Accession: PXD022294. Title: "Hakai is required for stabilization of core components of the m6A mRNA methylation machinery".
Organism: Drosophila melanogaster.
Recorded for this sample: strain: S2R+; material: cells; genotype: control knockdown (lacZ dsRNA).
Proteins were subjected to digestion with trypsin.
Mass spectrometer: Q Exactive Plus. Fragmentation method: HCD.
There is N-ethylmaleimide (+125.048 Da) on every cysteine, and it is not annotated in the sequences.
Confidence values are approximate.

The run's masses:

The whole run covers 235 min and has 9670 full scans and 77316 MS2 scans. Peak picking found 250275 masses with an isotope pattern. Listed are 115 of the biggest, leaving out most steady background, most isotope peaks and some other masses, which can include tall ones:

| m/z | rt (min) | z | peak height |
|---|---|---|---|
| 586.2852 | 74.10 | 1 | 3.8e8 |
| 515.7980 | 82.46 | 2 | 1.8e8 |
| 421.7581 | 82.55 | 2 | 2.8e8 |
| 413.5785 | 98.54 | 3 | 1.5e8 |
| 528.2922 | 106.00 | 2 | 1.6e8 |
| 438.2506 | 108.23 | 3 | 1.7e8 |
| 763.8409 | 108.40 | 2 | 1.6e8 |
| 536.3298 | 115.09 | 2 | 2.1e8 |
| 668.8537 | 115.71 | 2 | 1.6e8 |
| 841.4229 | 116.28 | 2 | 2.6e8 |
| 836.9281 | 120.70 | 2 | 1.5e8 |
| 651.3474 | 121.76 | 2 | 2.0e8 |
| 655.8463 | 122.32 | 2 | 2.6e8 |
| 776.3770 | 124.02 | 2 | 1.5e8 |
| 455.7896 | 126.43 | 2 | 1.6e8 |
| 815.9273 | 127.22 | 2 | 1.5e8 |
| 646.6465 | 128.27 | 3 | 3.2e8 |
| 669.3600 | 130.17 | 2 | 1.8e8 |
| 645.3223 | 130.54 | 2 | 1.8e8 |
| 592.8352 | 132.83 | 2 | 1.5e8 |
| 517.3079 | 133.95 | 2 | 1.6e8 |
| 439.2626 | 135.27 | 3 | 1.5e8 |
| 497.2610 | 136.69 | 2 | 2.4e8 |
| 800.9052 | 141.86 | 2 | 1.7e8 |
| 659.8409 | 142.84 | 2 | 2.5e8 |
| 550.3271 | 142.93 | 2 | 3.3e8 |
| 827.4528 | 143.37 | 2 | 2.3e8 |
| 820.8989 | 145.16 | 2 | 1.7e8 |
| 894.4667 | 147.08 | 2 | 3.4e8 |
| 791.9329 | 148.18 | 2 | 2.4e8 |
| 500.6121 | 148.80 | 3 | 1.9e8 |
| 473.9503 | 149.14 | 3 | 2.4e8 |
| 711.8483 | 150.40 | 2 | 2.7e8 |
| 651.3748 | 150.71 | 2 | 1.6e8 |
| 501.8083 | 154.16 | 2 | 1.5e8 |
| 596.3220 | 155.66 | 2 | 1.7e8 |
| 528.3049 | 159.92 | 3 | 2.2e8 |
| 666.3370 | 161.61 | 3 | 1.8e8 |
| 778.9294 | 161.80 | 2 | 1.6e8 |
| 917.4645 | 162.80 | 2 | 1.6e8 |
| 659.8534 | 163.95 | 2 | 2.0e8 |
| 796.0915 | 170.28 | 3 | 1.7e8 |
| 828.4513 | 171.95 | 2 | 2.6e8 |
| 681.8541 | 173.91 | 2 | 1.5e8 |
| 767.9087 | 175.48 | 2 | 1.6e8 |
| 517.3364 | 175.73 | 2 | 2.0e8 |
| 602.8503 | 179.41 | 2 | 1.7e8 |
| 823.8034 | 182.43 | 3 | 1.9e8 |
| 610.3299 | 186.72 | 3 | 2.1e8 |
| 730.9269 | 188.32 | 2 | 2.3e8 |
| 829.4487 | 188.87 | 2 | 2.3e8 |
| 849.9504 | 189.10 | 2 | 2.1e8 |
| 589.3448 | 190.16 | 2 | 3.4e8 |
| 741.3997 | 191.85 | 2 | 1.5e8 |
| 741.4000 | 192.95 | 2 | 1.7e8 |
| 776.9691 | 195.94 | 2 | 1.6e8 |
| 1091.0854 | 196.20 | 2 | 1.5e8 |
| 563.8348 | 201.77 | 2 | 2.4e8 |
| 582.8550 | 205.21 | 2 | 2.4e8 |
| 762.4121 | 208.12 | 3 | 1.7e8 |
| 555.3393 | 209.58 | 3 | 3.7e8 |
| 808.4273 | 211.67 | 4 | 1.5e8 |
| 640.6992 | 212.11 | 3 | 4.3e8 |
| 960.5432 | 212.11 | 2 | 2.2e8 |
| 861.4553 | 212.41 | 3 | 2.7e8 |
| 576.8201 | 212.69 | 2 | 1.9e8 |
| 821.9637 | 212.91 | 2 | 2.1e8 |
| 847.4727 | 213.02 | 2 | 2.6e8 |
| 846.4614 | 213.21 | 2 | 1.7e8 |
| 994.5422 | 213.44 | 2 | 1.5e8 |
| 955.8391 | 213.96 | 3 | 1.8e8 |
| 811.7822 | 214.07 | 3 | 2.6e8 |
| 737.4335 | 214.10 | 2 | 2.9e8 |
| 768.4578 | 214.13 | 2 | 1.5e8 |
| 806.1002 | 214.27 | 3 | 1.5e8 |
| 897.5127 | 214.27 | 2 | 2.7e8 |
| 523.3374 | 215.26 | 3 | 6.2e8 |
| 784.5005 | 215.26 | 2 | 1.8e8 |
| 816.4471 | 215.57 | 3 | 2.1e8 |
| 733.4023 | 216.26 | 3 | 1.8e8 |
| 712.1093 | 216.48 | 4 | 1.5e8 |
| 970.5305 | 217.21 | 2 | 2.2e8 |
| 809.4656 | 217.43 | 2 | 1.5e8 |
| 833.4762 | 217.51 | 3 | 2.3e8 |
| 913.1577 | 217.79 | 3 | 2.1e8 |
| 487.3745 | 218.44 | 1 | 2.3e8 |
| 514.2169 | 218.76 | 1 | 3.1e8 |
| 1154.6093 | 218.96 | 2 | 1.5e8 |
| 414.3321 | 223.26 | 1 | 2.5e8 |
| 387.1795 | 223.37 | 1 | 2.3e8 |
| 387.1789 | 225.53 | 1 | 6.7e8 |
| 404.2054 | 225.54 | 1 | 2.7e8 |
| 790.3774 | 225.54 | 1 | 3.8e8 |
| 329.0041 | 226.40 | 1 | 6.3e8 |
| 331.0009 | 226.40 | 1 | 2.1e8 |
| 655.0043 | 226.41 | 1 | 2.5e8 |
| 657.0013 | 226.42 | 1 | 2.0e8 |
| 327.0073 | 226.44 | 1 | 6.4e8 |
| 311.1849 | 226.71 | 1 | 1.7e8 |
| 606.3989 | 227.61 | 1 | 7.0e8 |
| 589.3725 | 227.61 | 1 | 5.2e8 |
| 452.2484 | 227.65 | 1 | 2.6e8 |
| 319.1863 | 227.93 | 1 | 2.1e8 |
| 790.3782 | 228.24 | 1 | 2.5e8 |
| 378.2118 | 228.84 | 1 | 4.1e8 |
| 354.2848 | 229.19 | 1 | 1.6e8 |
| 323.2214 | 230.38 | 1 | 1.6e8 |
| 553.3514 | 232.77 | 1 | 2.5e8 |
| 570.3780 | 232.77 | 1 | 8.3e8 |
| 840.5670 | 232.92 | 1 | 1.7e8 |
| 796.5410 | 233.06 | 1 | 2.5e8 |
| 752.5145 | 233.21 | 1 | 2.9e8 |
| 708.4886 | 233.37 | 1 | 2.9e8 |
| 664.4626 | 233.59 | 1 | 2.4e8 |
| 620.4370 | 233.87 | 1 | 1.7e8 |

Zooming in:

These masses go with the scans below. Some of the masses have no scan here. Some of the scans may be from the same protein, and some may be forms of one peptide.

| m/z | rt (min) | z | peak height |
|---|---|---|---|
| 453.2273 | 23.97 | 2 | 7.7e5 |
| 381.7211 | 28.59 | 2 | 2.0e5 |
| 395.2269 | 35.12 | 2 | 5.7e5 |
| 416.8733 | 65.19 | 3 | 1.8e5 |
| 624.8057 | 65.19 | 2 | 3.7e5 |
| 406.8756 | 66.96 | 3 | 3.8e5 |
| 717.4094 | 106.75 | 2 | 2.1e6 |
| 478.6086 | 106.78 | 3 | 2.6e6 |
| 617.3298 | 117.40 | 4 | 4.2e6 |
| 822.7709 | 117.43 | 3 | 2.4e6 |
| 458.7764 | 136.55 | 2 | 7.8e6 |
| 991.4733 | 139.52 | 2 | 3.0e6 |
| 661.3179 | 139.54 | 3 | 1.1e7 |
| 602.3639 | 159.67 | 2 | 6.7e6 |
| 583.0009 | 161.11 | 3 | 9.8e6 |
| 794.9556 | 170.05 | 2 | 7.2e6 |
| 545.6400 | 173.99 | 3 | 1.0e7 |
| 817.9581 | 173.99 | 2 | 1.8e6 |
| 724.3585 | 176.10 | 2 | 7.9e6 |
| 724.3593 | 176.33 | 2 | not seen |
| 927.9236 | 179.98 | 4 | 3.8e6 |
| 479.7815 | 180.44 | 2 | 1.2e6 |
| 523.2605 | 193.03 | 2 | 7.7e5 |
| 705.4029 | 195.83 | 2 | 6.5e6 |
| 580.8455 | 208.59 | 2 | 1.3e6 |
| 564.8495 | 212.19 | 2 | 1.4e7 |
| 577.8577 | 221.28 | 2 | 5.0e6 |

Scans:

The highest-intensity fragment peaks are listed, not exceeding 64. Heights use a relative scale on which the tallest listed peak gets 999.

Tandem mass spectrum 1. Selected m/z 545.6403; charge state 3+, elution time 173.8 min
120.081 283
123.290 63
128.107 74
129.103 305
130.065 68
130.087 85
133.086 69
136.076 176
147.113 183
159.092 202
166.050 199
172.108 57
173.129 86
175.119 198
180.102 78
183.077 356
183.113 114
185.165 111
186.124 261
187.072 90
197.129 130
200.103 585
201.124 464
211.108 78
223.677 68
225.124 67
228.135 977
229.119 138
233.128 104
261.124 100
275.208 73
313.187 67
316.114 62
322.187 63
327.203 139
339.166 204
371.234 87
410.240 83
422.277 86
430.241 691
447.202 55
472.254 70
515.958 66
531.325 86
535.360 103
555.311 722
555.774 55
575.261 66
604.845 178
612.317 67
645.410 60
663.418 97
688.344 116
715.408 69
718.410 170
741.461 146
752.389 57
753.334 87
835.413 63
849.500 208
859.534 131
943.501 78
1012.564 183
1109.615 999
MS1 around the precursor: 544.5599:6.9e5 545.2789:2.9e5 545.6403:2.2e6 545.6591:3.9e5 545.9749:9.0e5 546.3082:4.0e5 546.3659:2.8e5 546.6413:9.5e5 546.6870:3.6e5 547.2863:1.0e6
Best hit: AQLNVPYWQIFKK [99%]
Interpreted peaks: 120.08 is F immonium, 129.10 is y1-18, 130.09 is y1-17, 136.08 is Y immonium, 147.11 is y1, 159.09 is W immonium, 172.11 is a2, 183.08 is b2-17, 197.13 is int(VP), 200.10 is b2, 228.14 is int(LN), 233.13 is int(PY-28), 261.12 is int(PY), 275.21 is y2, 313.19 is b3, 327.20 is int(LNV), 422.28 is y3, 447.20 is int(PYW), 535.36 is y4, 555.31 is y8^2, 575.26 is int(PYWQ), 604.85 is y9^2, 663.42 is y5, 688.34 is int(PYWQI), 718.41 is y11^2, 835.41 is int(PYWQIF), 849.50 is y6, 1012.56 is y7, 1109.62 is y8

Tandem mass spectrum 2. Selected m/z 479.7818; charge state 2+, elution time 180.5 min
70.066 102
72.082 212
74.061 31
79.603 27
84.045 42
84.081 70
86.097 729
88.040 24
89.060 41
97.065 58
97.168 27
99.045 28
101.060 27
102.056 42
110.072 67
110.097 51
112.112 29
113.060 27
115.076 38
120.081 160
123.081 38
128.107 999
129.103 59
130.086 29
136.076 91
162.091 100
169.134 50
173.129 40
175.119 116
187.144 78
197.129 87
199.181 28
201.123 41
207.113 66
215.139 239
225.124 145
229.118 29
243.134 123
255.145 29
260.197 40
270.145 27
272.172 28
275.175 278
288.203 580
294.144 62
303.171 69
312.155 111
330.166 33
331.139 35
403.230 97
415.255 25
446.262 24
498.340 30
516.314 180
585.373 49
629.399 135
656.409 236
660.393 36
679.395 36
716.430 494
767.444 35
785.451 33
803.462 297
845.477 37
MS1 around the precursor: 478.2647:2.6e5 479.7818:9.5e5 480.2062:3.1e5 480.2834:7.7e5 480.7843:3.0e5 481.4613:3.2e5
Best hit: (ac)-LSSLLDLR [85%]
Interpreted peaks: 86.10 is L/I immonium, 88.04 is D immonium, 128.11 is a1, 173.13 is int(SL-28), 175.12 is y1, 201.12 is int(SL), 215.14 is a2, 225.12 is b2-18, 229.12 is int(LD), 243.13 is b2, 288.20 is y2, 312.16 is b3-18, 330.17 is b3, 403.23 is y3, 516.31 is y4, 629.40 is y5, 716.43 is y6, 785.45 is y7-18, 803.46 is y7

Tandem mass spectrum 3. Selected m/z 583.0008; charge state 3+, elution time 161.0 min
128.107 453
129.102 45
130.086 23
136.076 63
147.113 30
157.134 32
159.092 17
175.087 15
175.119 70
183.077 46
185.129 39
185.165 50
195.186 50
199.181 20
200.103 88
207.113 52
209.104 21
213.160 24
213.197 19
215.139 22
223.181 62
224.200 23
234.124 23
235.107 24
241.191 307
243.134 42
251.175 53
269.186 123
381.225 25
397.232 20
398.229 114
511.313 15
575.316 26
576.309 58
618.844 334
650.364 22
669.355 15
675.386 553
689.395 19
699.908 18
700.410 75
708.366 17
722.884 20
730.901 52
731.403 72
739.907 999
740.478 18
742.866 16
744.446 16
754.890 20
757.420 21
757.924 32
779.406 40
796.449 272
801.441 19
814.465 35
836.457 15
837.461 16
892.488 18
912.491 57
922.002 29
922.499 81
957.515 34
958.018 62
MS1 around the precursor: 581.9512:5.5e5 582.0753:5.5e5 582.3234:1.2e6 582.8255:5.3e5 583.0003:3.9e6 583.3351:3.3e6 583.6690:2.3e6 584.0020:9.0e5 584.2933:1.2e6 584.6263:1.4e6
Best hit: unidentified

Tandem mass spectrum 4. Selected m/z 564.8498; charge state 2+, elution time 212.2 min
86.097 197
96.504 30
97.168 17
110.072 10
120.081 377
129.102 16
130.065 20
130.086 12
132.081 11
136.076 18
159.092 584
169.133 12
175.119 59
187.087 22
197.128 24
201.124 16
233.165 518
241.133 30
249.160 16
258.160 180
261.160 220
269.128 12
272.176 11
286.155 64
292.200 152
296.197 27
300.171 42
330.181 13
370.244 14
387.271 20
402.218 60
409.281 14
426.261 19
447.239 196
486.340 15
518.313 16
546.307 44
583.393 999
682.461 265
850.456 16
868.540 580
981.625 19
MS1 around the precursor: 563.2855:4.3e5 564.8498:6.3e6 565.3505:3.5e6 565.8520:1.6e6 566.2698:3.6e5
Best hit: FLWVPVVLR [99%]
Interpreted peaks: 86.10 is L/I immonium, 120.08 is F immonium, 159.09 is W immonium, 169.13 is int(VP-28), 175.12 is y1, 197.13 is int(VP), 233.17 is a2, 258.16 is int(WV-28), 261.16 is b2, 272.18 is int(LW-28), 286.16 is int(WV), 292.20 is y5^2, 296.20 is int(VPV), 300.17 is int(LW), 370.24 is y3-17, 387.27 is y3, 409.28 is int(PVVL), 426.26 is y7-17^2, 447.24 is b3, 486.34 is y4, 518.31 is a4, 546.31 is b4, 583.39 is y5, 682.46 is y6, 868.54 is y7, 981.63 is y8

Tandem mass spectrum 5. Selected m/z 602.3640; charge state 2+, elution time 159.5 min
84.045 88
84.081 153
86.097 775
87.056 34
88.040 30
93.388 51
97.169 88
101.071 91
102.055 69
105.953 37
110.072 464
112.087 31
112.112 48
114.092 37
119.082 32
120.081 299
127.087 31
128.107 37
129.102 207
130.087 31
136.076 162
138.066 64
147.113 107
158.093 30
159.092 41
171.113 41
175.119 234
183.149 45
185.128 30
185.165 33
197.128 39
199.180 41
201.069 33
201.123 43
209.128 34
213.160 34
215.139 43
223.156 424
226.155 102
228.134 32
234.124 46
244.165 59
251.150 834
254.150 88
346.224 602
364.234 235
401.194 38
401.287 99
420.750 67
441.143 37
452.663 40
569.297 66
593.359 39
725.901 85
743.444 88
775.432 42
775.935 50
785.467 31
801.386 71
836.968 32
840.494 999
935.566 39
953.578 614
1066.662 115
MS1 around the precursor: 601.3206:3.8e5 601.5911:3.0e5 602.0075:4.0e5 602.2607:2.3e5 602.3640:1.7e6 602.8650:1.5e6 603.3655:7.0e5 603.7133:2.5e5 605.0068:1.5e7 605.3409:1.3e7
Best hit: HLLPGGLDLLR [99%]
Interpreted peaks: 86.10 is L/I immonium, 88.04 is D immonium, 110.07 is H immonium, 112.09 is R-17 immonium, 158.09 is y1-17, 171.11 is int(GL), 175.12 is y1, 223.16 is a2, 228.13 is int(GGL), 251.15 is b2, 346.22 is b3-18, 364.23 is b3, 401.29 is y3, 420.75 is y8^2, 593.36 is prec-18^2, 743.44 is y7, 840.49 is y8, 935.57 is y9-18, 953.58 is y9, 1066.66 is y10

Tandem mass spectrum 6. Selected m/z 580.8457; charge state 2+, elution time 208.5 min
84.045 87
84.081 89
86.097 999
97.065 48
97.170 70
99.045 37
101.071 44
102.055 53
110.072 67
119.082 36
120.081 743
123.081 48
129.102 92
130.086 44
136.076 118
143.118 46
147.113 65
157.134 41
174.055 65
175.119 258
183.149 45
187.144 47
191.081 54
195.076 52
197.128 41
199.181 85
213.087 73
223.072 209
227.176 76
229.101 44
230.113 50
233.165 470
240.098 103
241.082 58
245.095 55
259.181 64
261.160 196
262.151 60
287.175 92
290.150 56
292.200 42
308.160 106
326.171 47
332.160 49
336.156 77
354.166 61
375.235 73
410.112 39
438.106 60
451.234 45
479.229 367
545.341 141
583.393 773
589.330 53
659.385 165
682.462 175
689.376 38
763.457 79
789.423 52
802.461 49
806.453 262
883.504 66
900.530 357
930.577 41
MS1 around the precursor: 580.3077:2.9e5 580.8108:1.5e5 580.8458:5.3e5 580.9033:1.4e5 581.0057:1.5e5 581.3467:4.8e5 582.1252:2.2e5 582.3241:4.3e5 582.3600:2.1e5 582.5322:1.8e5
Against scan 4, the neutral mass is about 31.99 Da heavier. Shared peaks include that scan's b2, y1, y5, y5^2 and y6. Moved by the same mass: that scan's b3 to 479.23, y7 to 900.53.
Best hit: FLW(diox)VPVVLR [90%]
Interpreted peaks: 86.10 is L/I immonium, 120.08 is F immonium, 175.12 is y1, 197.13 is int(VP), 233.17 is a2, 261.16 is b2, 292.20 is y5^2, 332.16 is int(LW(diox)), 451.23 is a3, 479.23 is b3, 583.39 is y5, 682.46 is y6, 883.50 is y7-17, 900.53 is y7

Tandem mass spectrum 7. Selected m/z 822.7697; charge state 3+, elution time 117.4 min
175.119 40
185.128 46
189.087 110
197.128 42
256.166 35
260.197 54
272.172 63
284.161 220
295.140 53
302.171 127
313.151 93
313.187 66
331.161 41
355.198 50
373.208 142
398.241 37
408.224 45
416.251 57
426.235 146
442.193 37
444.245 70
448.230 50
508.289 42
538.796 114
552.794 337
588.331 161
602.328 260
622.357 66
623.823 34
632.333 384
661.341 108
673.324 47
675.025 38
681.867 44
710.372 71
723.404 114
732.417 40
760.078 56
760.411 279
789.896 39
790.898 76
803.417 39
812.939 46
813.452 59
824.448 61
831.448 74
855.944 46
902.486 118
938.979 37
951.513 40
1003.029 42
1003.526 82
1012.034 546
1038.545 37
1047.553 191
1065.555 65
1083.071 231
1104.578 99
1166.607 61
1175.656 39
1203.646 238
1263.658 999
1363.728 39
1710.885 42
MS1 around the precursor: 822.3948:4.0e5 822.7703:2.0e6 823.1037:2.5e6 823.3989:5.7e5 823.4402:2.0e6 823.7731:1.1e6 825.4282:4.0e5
Best hit: TSIAAPSKPNHVPTNEVTSFQLK [99%]
Interpreted peaks: 185.13 is int(IA), 189.09 is b2, 197.13 is int(VP), 256.17 is int(IAA), 260.20 is y2, 284.16 is b3-18, 295.14 is int(PTN-18), 302.17 is b3, 313.15 is int(PTN), 313.19 is int(PSK), 355.20 is b4-18, 373.21 is b4, 416.25 is a5, 426.24 is b5-18, 442.19 is int(PTNE), 444.25 is b5, 448.23 is int(PNHV), 552.79 is b11^2, 602.33 is b12^2, 622.36 is y5, 623.82 is y11-17^2, 632.33 is y11^2, 661.34 is int(PSKPNH), 681.87 is y12^2, 723.40 is y6, 760.08 is y21^3, 855.94 is y15^2, 951.51 is y8, 1003.03 is y18-18^2, 1003.53 is y18-17^2, 1012.03 is y18^2, 1038.55 is y19-18^2, 1047.55 is y19^2, 1065.56 is y9, 1083.07 is y20^2, 1104.58 is b11, 1166.61 is y10, 1175.66 is a12, 1203.65 is b12, 1263.66 is y11, 1710.89 is y15

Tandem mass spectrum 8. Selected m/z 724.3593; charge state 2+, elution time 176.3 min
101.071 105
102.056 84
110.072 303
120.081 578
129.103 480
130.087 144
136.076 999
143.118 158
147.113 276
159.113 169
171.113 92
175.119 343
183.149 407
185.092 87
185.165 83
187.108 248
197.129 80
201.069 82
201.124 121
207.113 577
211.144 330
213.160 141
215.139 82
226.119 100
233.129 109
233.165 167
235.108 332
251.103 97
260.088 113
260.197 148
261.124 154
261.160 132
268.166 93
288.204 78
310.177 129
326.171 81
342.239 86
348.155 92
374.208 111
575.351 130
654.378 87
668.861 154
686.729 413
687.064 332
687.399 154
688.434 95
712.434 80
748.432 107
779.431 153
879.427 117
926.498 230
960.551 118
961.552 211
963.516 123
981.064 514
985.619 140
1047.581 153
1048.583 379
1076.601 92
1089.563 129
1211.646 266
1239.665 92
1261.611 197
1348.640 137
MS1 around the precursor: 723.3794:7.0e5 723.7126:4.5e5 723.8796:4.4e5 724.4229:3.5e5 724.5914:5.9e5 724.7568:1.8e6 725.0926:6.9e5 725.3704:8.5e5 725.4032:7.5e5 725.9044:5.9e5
Best hit: VSGDYFENLLYK [99%]
Interpreted peaks: 102.06 is E immonium, 120.08 is F immonium, 129.10 is y1-18, 130.09 is y1-17, 136.08 is Y immonium, 147.11 is y1, 159.11 is a2, 187.11 is b2, 226.12 is b3-18, 260.09 is int(SGD), 310.18 is y2, 779.43 is y6, 926.50 is y7, 1089.56 is y8, 1261.61 is y10, 1348.64 is y11

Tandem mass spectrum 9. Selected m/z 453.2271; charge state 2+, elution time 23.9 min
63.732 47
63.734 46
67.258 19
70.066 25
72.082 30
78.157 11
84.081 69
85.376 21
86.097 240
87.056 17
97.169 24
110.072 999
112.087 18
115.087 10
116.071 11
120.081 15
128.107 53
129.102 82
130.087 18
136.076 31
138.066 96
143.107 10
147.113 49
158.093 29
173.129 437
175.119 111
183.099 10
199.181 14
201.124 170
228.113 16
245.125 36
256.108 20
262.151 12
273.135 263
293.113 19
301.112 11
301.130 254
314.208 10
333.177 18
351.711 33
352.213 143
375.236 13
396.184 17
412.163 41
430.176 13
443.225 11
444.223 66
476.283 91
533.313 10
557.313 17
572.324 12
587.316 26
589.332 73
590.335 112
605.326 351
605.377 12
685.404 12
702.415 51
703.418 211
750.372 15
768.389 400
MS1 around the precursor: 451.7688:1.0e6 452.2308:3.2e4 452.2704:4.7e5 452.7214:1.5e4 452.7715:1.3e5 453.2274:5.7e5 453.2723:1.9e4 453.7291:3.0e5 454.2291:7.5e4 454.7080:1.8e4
Best hit: HYETISR [99%]
Interpreted peaks: 86.10 is L/I immonium, 110.07 is H immonium, 112.09 is R-17 immonium, 136.08 is Y immonium, 158.09 is y1-17, 175.12 is y1, 245.13 is y2-17, 262.15 is y2, 273.14 is a2, 293.11 is int(YE), 301.13 is b2, 375.24 is y3, 412.16 is b3-18, 430.18 is b3, 444.22 is prec-18^2, 476.28 is y4, 587.32 is y5-18, 605.33 is y5, 750.37 is y6-18, 768.39 is y6
Likely also present: SIIGAKGEK [z=2] - 147.11 is y1, 201.12 is b2, 314.21 is b3, 333.18 is y3, 589.33 is y6, 702.42 is y7

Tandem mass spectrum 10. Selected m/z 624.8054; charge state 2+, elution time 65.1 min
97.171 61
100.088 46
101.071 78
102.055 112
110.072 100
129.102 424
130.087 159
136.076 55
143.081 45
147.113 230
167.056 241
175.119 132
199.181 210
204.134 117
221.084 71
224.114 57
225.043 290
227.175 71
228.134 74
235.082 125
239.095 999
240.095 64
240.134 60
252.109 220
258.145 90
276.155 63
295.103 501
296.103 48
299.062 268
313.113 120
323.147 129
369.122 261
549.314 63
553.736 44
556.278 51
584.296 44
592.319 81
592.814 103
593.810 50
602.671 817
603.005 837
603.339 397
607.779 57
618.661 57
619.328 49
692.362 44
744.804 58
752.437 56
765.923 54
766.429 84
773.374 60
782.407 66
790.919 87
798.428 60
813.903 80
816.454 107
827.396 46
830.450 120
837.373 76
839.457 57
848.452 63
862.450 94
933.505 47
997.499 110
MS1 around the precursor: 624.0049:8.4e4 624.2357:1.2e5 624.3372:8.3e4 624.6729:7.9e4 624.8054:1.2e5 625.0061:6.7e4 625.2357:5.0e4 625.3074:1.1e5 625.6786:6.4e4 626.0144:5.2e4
Best hit: NHAVTM(ox)FEVGK [90%]
Interpreted peaks: 102.06 is E immonium, 110.07 is H immonium, 129.10 is y1-18, 130.09 is y1-17, 147.11 is y1, 204.13 is y2, 224.11 is a2, 235.08 is b2-17, 252.11 is b2, 323.15 is b3, 827.40 is y7, 933.51 is y9-64, 997.50 is y9

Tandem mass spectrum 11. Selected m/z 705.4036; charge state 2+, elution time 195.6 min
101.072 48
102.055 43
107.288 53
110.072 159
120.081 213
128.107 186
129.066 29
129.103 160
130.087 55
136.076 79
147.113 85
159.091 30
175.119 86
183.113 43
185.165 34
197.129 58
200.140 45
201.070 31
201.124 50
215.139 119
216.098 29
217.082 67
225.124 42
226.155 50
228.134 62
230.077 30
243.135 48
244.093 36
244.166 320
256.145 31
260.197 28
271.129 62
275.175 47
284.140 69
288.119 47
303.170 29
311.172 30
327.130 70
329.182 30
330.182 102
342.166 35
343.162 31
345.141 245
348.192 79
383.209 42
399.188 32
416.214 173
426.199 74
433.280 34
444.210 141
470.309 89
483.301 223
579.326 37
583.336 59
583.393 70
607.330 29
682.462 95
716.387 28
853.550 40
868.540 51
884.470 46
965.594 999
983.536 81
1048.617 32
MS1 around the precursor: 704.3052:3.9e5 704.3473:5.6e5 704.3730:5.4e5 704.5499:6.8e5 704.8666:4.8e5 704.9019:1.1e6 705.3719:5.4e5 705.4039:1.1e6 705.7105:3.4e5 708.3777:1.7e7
Best hit: unidentified
Part of the spectrum fits: TDAGVPWVLPVVR [z=2] - 175.12 is y1, 217.08 is b2, 288.12 is b3, 345.14 is b4, 444.21 is b5, 470.31 is y4, 583.39 is y5, 682.46 is y6, 868.54 is y7, 965.59 is y8

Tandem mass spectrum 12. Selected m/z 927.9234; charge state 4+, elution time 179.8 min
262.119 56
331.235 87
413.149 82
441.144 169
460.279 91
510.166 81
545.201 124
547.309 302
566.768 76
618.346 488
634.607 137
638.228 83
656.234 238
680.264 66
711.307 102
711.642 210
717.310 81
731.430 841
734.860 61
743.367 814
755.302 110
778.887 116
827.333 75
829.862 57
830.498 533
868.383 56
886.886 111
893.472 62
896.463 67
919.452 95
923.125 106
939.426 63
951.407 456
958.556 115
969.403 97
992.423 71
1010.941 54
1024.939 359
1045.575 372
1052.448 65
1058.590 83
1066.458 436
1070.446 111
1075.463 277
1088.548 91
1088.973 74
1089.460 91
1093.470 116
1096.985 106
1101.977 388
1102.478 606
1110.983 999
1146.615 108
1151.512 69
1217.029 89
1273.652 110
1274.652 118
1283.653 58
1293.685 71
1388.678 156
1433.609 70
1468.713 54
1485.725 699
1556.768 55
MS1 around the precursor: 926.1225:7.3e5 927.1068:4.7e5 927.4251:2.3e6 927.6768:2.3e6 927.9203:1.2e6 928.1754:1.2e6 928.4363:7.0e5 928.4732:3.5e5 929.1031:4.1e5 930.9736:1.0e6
Best hit: SPDENHFAATPEHGPANEFTAPDCSQVLASELAK picked at isotope +3 [99%]
Interpreted peaks: 331.24 is y3, 441.14 is int(PDC), 460.28 is y4, 547.31 is y5, 618.35 is y6, 634.61 is b18^3, 656.23 is int(PDCSQ), 680.26 is b6, 717.31 is b13^2, 731.43 is y7, 734.86 is y13-17^2, 743.37 is y13^2, 755.30 is int(PDCSQV), 778.89 is y14^2, 827.33 is b7, 829.86 is b16^2, 830.50 is y8, 886.89 is b17^2, 951.41 is b18^2, 958.56 is y9, 969.40 is b9, 992.42 is b27^3, 1024.94 is b19^2, 1052.45 is b10-18, 1066.46 is b20-18^2, 1070.45 is b10, 1075.46 is b20^2, 1101.98 is b21-18^2, 1102.48 is b21-17^2, 1110.98 is b21^2, 1217.03 is b23^2, 1273.65 is y11, 1274.65 is y11+i, 1388.68 is y12, 1433.61 is b13, 1468.71 is y13-17, 1485.73 is y13, 1556.77 is y14

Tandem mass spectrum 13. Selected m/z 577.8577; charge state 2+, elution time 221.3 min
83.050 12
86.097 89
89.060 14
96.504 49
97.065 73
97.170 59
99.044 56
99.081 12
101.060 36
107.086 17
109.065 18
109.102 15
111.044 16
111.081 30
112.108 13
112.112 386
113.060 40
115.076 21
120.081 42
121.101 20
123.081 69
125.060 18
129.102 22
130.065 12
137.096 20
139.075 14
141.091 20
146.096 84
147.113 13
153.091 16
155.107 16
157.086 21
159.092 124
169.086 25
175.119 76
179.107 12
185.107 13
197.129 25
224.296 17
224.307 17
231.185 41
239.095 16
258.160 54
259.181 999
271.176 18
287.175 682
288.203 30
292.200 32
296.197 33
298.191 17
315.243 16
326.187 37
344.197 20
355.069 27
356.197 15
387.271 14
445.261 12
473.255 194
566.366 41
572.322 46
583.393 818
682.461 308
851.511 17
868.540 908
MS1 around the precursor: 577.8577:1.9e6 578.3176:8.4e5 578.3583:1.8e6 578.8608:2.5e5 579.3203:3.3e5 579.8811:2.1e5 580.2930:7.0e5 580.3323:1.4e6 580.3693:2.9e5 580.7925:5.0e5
Relative to scan 4, the neutral mass is about 26.02 Da heavier. Recurring here: that scan's y1, y3, y5, y5^2, y6 and y7. Moved by the same mass: scan 4's b2 to 287.18, b3 to 473.26, b4 to 572.32.
Best hit: (+26)-FLWVPVVLR [75%]
Interpreted peaks: 86.10 is L/I immonium, 120.08 is F immonium, 146.10 is a1, 159.09 is W immonium, 175.12 is y1, 197.13 is int(VP), 259.18 is a2, 271.18 is y2-17, 287.18 is b2, 288.20 is y2, 292.20 is y5^2, 296.20 is int(VPV), 387.27 is y3, 445.26 is a3, 473.26 is b3, 566.37 is y5-17, 572.32 is b4, 583.39 is y5, 682.46 is y6, 851.51 is y7-17, 868.54 is y7

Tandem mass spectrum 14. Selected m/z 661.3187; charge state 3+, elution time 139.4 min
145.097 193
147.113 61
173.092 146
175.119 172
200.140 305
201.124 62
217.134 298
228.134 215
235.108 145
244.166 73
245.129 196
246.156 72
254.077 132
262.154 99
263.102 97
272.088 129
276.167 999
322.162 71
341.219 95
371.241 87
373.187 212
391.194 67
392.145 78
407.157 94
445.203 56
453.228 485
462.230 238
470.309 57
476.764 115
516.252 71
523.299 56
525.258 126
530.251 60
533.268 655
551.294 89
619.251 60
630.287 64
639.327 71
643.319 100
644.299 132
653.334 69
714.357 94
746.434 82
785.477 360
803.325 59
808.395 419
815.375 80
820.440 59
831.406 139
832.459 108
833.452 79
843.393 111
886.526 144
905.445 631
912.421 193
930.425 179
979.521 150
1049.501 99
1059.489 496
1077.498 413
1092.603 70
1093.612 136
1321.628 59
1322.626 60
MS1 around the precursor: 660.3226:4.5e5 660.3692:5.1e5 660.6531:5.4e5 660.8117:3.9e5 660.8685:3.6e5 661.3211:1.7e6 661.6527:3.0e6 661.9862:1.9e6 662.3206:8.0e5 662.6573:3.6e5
Best hit: TAGALHYESFPFQAADTR [99%]
Interpreted peaks: 145.10 is a2, 173.09 is b2, 175.12 is y1, 217.13 is int(FP-28), 235.11 is int(SF), 245.13 is int(FP), 276.17 is y2, 322.16 is y6-18^2, 373.19 is y3-18, 391.19 is y3, 445.20 is y4-17, 453.23 is y8^2, 462.23 is y4, 523.30 is a6, 530.25 is b10-18^2, 533.27 is y5, 551.29 is b6, 630.29 is int(PFQAAD), 643.32 is y6-18, 644.30 is y6-17, 714.36 is b7, 808.40 is y7, 843.39 is b8, 905.45 is y8, 912.42 is b9-18, 930.43 is b9, 1049.50 is a10, 1059.49 is b10-18, 1077.50 is b10, 1321.63 is b12, 1322.63 is b12+i

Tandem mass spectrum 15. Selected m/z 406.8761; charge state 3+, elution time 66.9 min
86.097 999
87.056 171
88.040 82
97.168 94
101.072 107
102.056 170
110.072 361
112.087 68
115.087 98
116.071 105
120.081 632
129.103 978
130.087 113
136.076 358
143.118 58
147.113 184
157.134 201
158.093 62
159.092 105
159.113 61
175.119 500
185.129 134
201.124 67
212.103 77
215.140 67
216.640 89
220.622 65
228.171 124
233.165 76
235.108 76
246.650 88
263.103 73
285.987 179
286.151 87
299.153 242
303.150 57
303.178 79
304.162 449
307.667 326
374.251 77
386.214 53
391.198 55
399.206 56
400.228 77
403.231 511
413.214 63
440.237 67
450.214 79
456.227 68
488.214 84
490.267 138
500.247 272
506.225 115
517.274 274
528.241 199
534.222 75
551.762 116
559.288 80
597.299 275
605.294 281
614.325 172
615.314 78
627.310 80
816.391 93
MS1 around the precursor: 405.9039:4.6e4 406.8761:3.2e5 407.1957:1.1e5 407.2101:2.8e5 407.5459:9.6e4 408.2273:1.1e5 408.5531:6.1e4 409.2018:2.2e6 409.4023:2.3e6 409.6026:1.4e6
Best hit: VKFDDPNVER [98%]
Interpreted peaks: 87.06 is N immonium, 88.04 is D immonium, 102.06 is E immonium, 112.09 is R-17 immonium, 120.08 is F immonium, 158.09 is y1-17, 175.12 is y1, 212.10 is int(PN), 228.17 is b2, 235.11 is int(FD-28), 263.10 is int(FD), 286.15 is y2-18, 299.15 is y5-17^2, 303.15 is b5^2, 304.16 is y2, 307.67 is y5^2, 391.20 is int(KFD), 403.23 is y3, 490.27 is b4, 500.25 is y4-17, 506.23 is int(KFDD), 517.27 is y4, 551.76 is y9-17^2, 597.30 is y5-17, 605.29 is b5, 614.33 is y5, 816.39 is b7

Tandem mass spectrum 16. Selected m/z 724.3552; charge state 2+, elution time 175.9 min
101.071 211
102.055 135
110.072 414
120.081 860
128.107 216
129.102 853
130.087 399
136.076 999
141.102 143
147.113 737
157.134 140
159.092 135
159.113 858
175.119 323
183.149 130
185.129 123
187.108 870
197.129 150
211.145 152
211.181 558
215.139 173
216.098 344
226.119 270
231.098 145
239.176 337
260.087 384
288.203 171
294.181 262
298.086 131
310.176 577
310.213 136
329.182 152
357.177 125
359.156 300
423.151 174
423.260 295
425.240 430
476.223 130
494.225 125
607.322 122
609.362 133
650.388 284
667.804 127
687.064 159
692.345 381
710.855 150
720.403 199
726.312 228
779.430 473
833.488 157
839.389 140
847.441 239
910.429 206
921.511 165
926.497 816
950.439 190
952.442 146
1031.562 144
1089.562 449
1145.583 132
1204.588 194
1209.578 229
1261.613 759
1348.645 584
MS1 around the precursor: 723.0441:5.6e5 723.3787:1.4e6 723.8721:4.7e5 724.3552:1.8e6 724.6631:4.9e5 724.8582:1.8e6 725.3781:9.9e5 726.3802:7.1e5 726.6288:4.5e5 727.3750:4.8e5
The same precursor as scan 8 and at about the same time. The peaks in common include scan 8's b2, y1, y2, y6, y7, y8, y10 and y11.
Best hit: VSGDYFENLLYK [99%]
Interpreted peaks: 102.06 is E immonium, 120.08 is F immonium, 129.10 is y1-18, 130.09 is y1-17, 136.08 is Y immonium, 147.11 is y1, 159.11 is a2, 187.11 is b2, 226.12 is b3-18, 260.09 is int(SGD), 310.18 is y2, 357.18 is int(ENL), 359.16 is b4, 423.15 is int(SGDY), 423.26 is y3, 650.39 is y5, 779.43 is y6, 926.50 is y7, 1089.56 is y8, 1204.59 is y9, 1261.61 is y10, 1348.65 is y11

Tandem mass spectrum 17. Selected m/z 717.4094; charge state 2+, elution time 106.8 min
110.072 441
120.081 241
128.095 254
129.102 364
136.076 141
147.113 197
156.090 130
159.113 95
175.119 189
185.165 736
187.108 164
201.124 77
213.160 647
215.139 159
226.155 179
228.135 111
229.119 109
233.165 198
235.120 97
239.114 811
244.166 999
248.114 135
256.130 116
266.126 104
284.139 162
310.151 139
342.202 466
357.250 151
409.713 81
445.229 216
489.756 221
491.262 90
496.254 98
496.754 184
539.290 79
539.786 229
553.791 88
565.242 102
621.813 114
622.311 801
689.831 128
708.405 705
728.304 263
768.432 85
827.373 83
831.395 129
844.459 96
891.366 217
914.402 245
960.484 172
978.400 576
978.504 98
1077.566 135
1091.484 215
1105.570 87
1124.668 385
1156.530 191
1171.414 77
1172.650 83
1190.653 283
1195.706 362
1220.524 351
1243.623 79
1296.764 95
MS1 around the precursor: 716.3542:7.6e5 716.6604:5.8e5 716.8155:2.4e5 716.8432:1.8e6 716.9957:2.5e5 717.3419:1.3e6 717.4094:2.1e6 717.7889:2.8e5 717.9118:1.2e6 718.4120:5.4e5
Best hit: HTAPSAAISAAVLPK [99%]
Interpreted peaks: 110.07 is H immonium, 129.10 is y1-18, 147.11 is y1, 226.16 is y2-18, 239.11 is b2, 244.17 is y2, 256.13 is int(APS), 310.15 is b3, 357.25 is y3, 409.71 is b9-18^2, 445.23 is b10-18^2, 489.76 is b11^2, 539.29 is b12^2, 708.41 is prec-18^2, 960.48 is b11-18, 978.50 is b11, 1077.57 is b12, 1124.67 is y12, 1172.65 is b13-18, 1190.65 is b13, 1195.71 is y13, 1296.76 is y14
Likely also present: IVEISYYNM(ox)ER [z=2] - 175.12 is y1, 213.16 is b2, 342.20 is b3, 565.24 is y4, 728.30 is y5, 891.37 is y6, 978.40 is y7, 1091.48 is y8, 1220.52 is y9

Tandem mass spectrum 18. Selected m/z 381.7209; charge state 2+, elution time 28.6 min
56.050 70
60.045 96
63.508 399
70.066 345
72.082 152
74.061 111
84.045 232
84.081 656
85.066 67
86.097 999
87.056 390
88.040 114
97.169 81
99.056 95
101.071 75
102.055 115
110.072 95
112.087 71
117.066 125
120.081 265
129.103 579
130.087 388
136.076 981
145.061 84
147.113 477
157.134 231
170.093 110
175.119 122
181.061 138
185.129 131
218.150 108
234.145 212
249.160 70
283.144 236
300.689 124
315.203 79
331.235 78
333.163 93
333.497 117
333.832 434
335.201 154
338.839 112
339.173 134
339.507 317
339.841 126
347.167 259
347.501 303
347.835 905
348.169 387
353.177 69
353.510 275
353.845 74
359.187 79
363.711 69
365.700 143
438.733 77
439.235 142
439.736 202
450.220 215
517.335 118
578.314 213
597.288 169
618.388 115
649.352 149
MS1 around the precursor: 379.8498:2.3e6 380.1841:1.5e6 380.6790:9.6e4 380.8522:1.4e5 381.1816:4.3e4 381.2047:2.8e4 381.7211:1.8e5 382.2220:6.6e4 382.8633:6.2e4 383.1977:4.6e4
Best hit: GSTSVLAK [75%]
Interpreted peaks: 60.05 is S immonium, 72.08 is V immonium, 74.06 is T immonium, 84.08 is K-17 immonium, 86.10 is L/I immonium, 117.07 is a2, 129.10 is y1-18, 130.09 is y1-17, 145.06 is b2, 147.11 is y1, 218.15 is y2, 300.69 is y6-18^2, 331.24 is y3, 517.34 is y5, 618.39 is y6

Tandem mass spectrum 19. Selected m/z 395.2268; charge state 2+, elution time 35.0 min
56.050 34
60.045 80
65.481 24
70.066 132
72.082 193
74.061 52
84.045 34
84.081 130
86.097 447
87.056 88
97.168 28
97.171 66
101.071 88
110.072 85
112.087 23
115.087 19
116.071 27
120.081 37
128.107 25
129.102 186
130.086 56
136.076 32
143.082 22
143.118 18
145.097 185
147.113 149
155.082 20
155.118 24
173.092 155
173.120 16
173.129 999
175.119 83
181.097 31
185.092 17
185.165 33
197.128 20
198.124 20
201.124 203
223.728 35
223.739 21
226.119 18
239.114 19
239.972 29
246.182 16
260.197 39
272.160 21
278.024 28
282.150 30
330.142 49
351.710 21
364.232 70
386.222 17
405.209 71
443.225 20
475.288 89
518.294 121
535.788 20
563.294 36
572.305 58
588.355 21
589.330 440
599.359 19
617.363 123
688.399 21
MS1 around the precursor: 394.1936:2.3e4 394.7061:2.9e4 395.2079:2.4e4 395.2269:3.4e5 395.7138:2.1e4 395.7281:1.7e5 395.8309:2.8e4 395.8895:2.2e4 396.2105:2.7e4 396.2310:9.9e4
Best hit: SLNSQLK [75%]
Interpreted peaks: 60.05 is a1, 84.05 is Q-17 immonium, 84.08 is K-17 immonium, 86.10 is L/I immonium, 87.06 is N immonium, 101.07 is Q immonium, 129.10 is y1-18, 130.09 is y1-17, 147.11 is y1, 173.13 is a2, 201.12 is b2, 260.20 is y2, 330.14 is int(NSQ), 351.71 is y6^2, 386.22 is prec-18^2, 443.23 is int(LNSQ), 475.29 is y4, 572.31 is y5-17, 589.33 is y5

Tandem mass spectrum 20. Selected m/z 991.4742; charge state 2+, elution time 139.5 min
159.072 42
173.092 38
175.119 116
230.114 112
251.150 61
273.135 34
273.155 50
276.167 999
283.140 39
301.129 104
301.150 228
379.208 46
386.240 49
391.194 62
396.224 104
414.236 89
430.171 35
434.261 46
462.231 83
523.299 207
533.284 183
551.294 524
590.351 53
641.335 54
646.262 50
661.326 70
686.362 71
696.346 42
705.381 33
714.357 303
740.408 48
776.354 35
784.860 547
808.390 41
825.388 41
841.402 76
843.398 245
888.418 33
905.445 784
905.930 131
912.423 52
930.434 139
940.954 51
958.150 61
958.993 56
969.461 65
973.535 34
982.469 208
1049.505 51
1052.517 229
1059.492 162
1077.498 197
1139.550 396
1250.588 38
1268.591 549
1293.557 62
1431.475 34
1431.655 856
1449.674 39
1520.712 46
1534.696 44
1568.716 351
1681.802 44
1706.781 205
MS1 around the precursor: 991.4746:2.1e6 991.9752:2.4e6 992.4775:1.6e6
The same neutral mass as scan 14, in a different charge state and at about the same time. Recurring here: that scan's b9, b10, y1, y2, y3, y4, y7 and y8.
Best hit: TAGALHYESFPFQAADTR [99%]
Interpreted peaks: 173.09 is b2, 175.12 is y1, 230.11 is b3, 251.15 is int(LH), 273.14 is int(HY-28), 273.16 is a4, 276.17 is y2, 283.14 is b4-18, 301.13 is int(HY), 301.15 is b4, 379.21 is int(GALH), 386.24 is a5, 391.19 is y3, 396.22 is b5-18, 414.24 is b5, 430.17 is int(HYE), 462.23 is y4, 523.30 is a6, 533.28 is b6-18, 551.29 is b6, 661.33 is y6, 686.36 is a7, 696.35 is b7-18, 714.36 is b7, 776.35 is y13-17^2, 784.86 is y13^2, 808.39 is y7, 825.39 is b8-18, 841.40 is y14^2, 843.40 is b8, 888.42 is y8-17, 905.45 is y8, 912.42 is b9-18, 930.43 is b9, 940.95 is y17^2, 982.47 is prec-18^2, 1049.51 is a10, 1052.52 is y9, 1059.49 is b10-18, 1077.50 is b10, 1139.55 is y10, 1250.59 is y11-18, 1268.59 is y11, 1431.66 is y12, 1449.67 is b13, 1520.71 is b14, 1568.72 is y13, 1681.80 is y14, 1706.78 is b16

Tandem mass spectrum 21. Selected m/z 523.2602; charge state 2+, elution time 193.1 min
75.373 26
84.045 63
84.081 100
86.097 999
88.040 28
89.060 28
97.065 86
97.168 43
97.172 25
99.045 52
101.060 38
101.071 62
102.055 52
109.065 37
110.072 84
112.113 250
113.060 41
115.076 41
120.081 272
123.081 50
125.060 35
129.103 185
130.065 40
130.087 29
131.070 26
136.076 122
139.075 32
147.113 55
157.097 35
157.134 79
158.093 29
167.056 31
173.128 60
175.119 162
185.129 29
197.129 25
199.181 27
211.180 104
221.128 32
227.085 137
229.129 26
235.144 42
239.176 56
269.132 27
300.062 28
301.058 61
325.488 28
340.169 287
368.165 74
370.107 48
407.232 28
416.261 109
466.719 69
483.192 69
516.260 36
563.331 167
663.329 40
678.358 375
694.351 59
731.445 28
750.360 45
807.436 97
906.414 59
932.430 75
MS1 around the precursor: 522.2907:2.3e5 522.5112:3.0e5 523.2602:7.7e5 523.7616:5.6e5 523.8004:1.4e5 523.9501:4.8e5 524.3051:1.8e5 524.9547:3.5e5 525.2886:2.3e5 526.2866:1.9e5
Best hit: (pyro)-QAISFICR [60%]
Interpreted peaks: 84.05 is a1, 86.10 is L/I immonium, 101.07 is Q immonium, 120.08 is F immonium, 158.09 is y1-17, 175.12 is y1, 516.26 is y3, 663.33 is y4, 750.36 is y5

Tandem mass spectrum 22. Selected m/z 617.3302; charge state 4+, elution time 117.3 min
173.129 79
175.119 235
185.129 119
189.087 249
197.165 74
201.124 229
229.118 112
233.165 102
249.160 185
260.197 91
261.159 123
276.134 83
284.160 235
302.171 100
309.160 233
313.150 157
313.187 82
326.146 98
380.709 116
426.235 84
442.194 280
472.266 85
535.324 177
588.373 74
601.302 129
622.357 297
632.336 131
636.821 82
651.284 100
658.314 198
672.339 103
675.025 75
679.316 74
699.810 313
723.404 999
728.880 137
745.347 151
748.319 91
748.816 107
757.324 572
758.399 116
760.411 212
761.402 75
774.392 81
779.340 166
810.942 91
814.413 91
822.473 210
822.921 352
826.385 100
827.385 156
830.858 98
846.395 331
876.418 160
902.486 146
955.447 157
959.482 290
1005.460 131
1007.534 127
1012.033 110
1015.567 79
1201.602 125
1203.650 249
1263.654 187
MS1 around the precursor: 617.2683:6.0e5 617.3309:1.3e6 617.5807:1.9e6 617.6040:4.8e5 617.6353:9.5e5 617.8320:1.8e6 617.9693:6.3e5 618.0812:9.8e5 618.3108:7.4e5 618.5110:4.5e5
The same neutral mass as scan 7, at another charge and at about the same time. Recurring here: scan 7's b3, b12, y2, y5, y6, y11, y11^2 and y18^2.
Best hit: TSIAAPSKPNHVPTNEVTSFQLK [90%]
Interpreted peaks: 189.09 is b2, 260.20 is y2, 284.16 is b3-18, 302.17 is b3, 313.15 is int(PTN), 313.19 is int(PSK), 426.24 is b5-18, 442.19 is int(PTNE), 535.32 is y4, 622.36 is y5, 632.34 is y11^2, 675.03 is y18^3, 723.40 is y6, 758.40 is b15^2, 814.41 is b16-17^2, 822.47 is y7, 822.92 is b16^2, 1012.03 is y18^2, 1203.65 is b12, 1263.65 is y11

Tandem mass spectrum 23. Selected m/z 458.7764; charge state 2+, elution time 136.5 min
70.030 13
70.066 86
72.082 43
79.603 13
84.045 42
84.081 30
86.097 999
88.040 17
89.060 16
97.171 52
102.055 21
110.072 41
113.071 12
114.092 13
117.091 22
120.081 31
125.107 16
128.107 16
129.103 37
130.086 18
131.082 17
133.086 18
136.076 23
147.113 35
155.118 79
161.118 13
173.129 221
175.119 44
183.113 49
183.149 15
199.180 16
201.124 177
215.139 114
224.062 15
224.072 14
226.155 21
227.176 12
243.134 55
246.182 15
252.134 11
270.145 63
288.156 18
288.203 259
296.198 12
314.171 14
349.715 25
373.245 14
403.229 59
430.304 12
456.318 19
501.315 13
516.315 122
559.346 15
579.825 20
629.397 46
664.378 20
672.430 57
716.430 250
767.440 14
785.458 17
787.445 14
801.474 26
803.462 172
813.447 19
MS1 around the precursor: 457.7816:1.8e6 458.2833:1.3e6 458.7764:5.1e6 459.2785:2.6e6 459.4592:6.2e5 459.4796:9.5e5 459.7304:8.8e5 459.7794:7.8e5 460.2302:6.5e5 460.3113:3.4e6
Compared with scan 2, this peptide measures about 42.01 Da lighter. Shared peaks include scan 2's y1, y2, y3, y4, y5, y6 and y7. Moved by the same mass: that scan's b2 to 201.12, b3 to 288.16.
Best hit: LSSLLDLR [99%]
Interpreted peaks: 86.10 is L/I immonium, 88.04 is D immonium, 173.13 is a2, 175.12 is y1, 183.11 is b2-18, 199.18 is int(LL-28), 201.12 is b2, 227.18 is int(LL), 270.15 is b3-18, 288.16 is b3, 288.20 is y2, 349.72 is y6-18^2, 403.23 is y3, 516.32 is y4, 629.40 is y5, 716.43 is y6, 785.46 is y7-18, 803.46 is y7

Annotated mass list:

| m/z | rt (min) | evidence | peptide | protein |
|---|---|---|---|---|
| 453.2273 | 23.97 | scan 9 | HYETISR | Ent2 |
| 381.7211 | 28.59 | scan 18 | GSTSVLAK (uncertain) | Ent2, if the peptide is right |
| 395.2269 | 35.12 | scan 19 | SLNSQLK (uncertain) | Acly, if the peptide is right |
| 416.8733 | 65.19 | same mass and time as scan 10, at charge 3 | NHAVTM(ox)FEVGK | Acly |
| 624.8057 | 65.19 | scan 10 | NHAVTM(ox)FEVGK | Acly |
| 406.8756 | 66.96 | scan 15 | VKFDDPNVER | Mgstl-RA |
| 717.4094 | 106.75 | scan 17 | HTAPSAAISAAVLPK | Acly |
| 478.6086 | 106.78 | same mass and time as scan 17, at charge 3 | HTAPSAAISAAVLPK | Acly |
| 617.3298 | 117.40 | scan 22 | TSIAAPSKPNHVPTNEVTSFQLK | Acly |
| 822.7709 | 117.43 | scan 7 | TSIAAPSKPNHVPTNEVTSFQLK | Acly |
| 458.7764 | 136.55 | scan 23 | LSSLLDLR | Acly |
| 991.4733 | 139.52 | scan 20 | TAGALHYESFPFQAADTR | Acly |
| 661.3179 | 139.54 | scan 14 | TAGALHYESFPFQAADTR | Acly |
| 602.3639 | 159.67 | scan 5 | HLLPGGLDLLR | Acly |
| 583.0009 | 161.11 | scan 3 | unknown | - |
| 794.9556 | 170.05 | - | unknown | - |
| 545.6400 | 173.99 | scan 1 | AQLNVPYWQIFKK | Ent2 |
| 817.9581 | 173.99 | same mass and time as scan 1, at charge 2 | AQLNVPYWQIFKK | Ent2 |
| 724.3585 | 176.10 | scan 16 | VSGDYFENLLYK | Acly |
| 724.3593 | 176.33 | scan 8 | VSGDYFENLLYK | Acly |
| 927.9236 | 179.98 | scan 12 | SPDENHFAATPEHGPANEFTAPDCSQVLASELAK picked at isotope +3 | Acly |
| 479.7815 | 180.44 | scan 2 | (ac)-LSSLLDLR | Acly |
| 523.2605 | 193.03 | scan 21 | (pyro)-QAISFICR (uncertain) | Acly, if the peptide is right |
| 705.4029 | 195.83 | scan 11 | unknown | - |
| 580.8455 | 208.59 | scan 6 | FLW(diox)VPVVLR | Ent2 |
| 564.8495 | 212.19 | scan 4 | FLWVPVVLR | Ent2 |
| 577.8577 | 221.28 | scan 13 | (+26)-FLWVPVVLR (uncertain) | Ent2, if the peptide is right |

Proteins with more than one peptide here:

- Scans 1, 4, 6 and 9: 3 peptides of Equilibrative nucleoside transporter 2, isoform A (Ent2, Q9VMB6). These scans cover residues 260-266, 276-288 and 358-366 of its 458 residues. Scans 13 and 18 may belong here too.
- Scans 2, 5, 7, 8, 10, 12, 14, 16, 17, 20, 22 and 23: 8 peptides of SD07805p (Acly, Q6NR74). These scans cover residues 272-283, 436-450, 478-488, 534-544, 674-691, 704-711 and 747-803 of its 928 residues. Scans 19 and 21 may belong here too.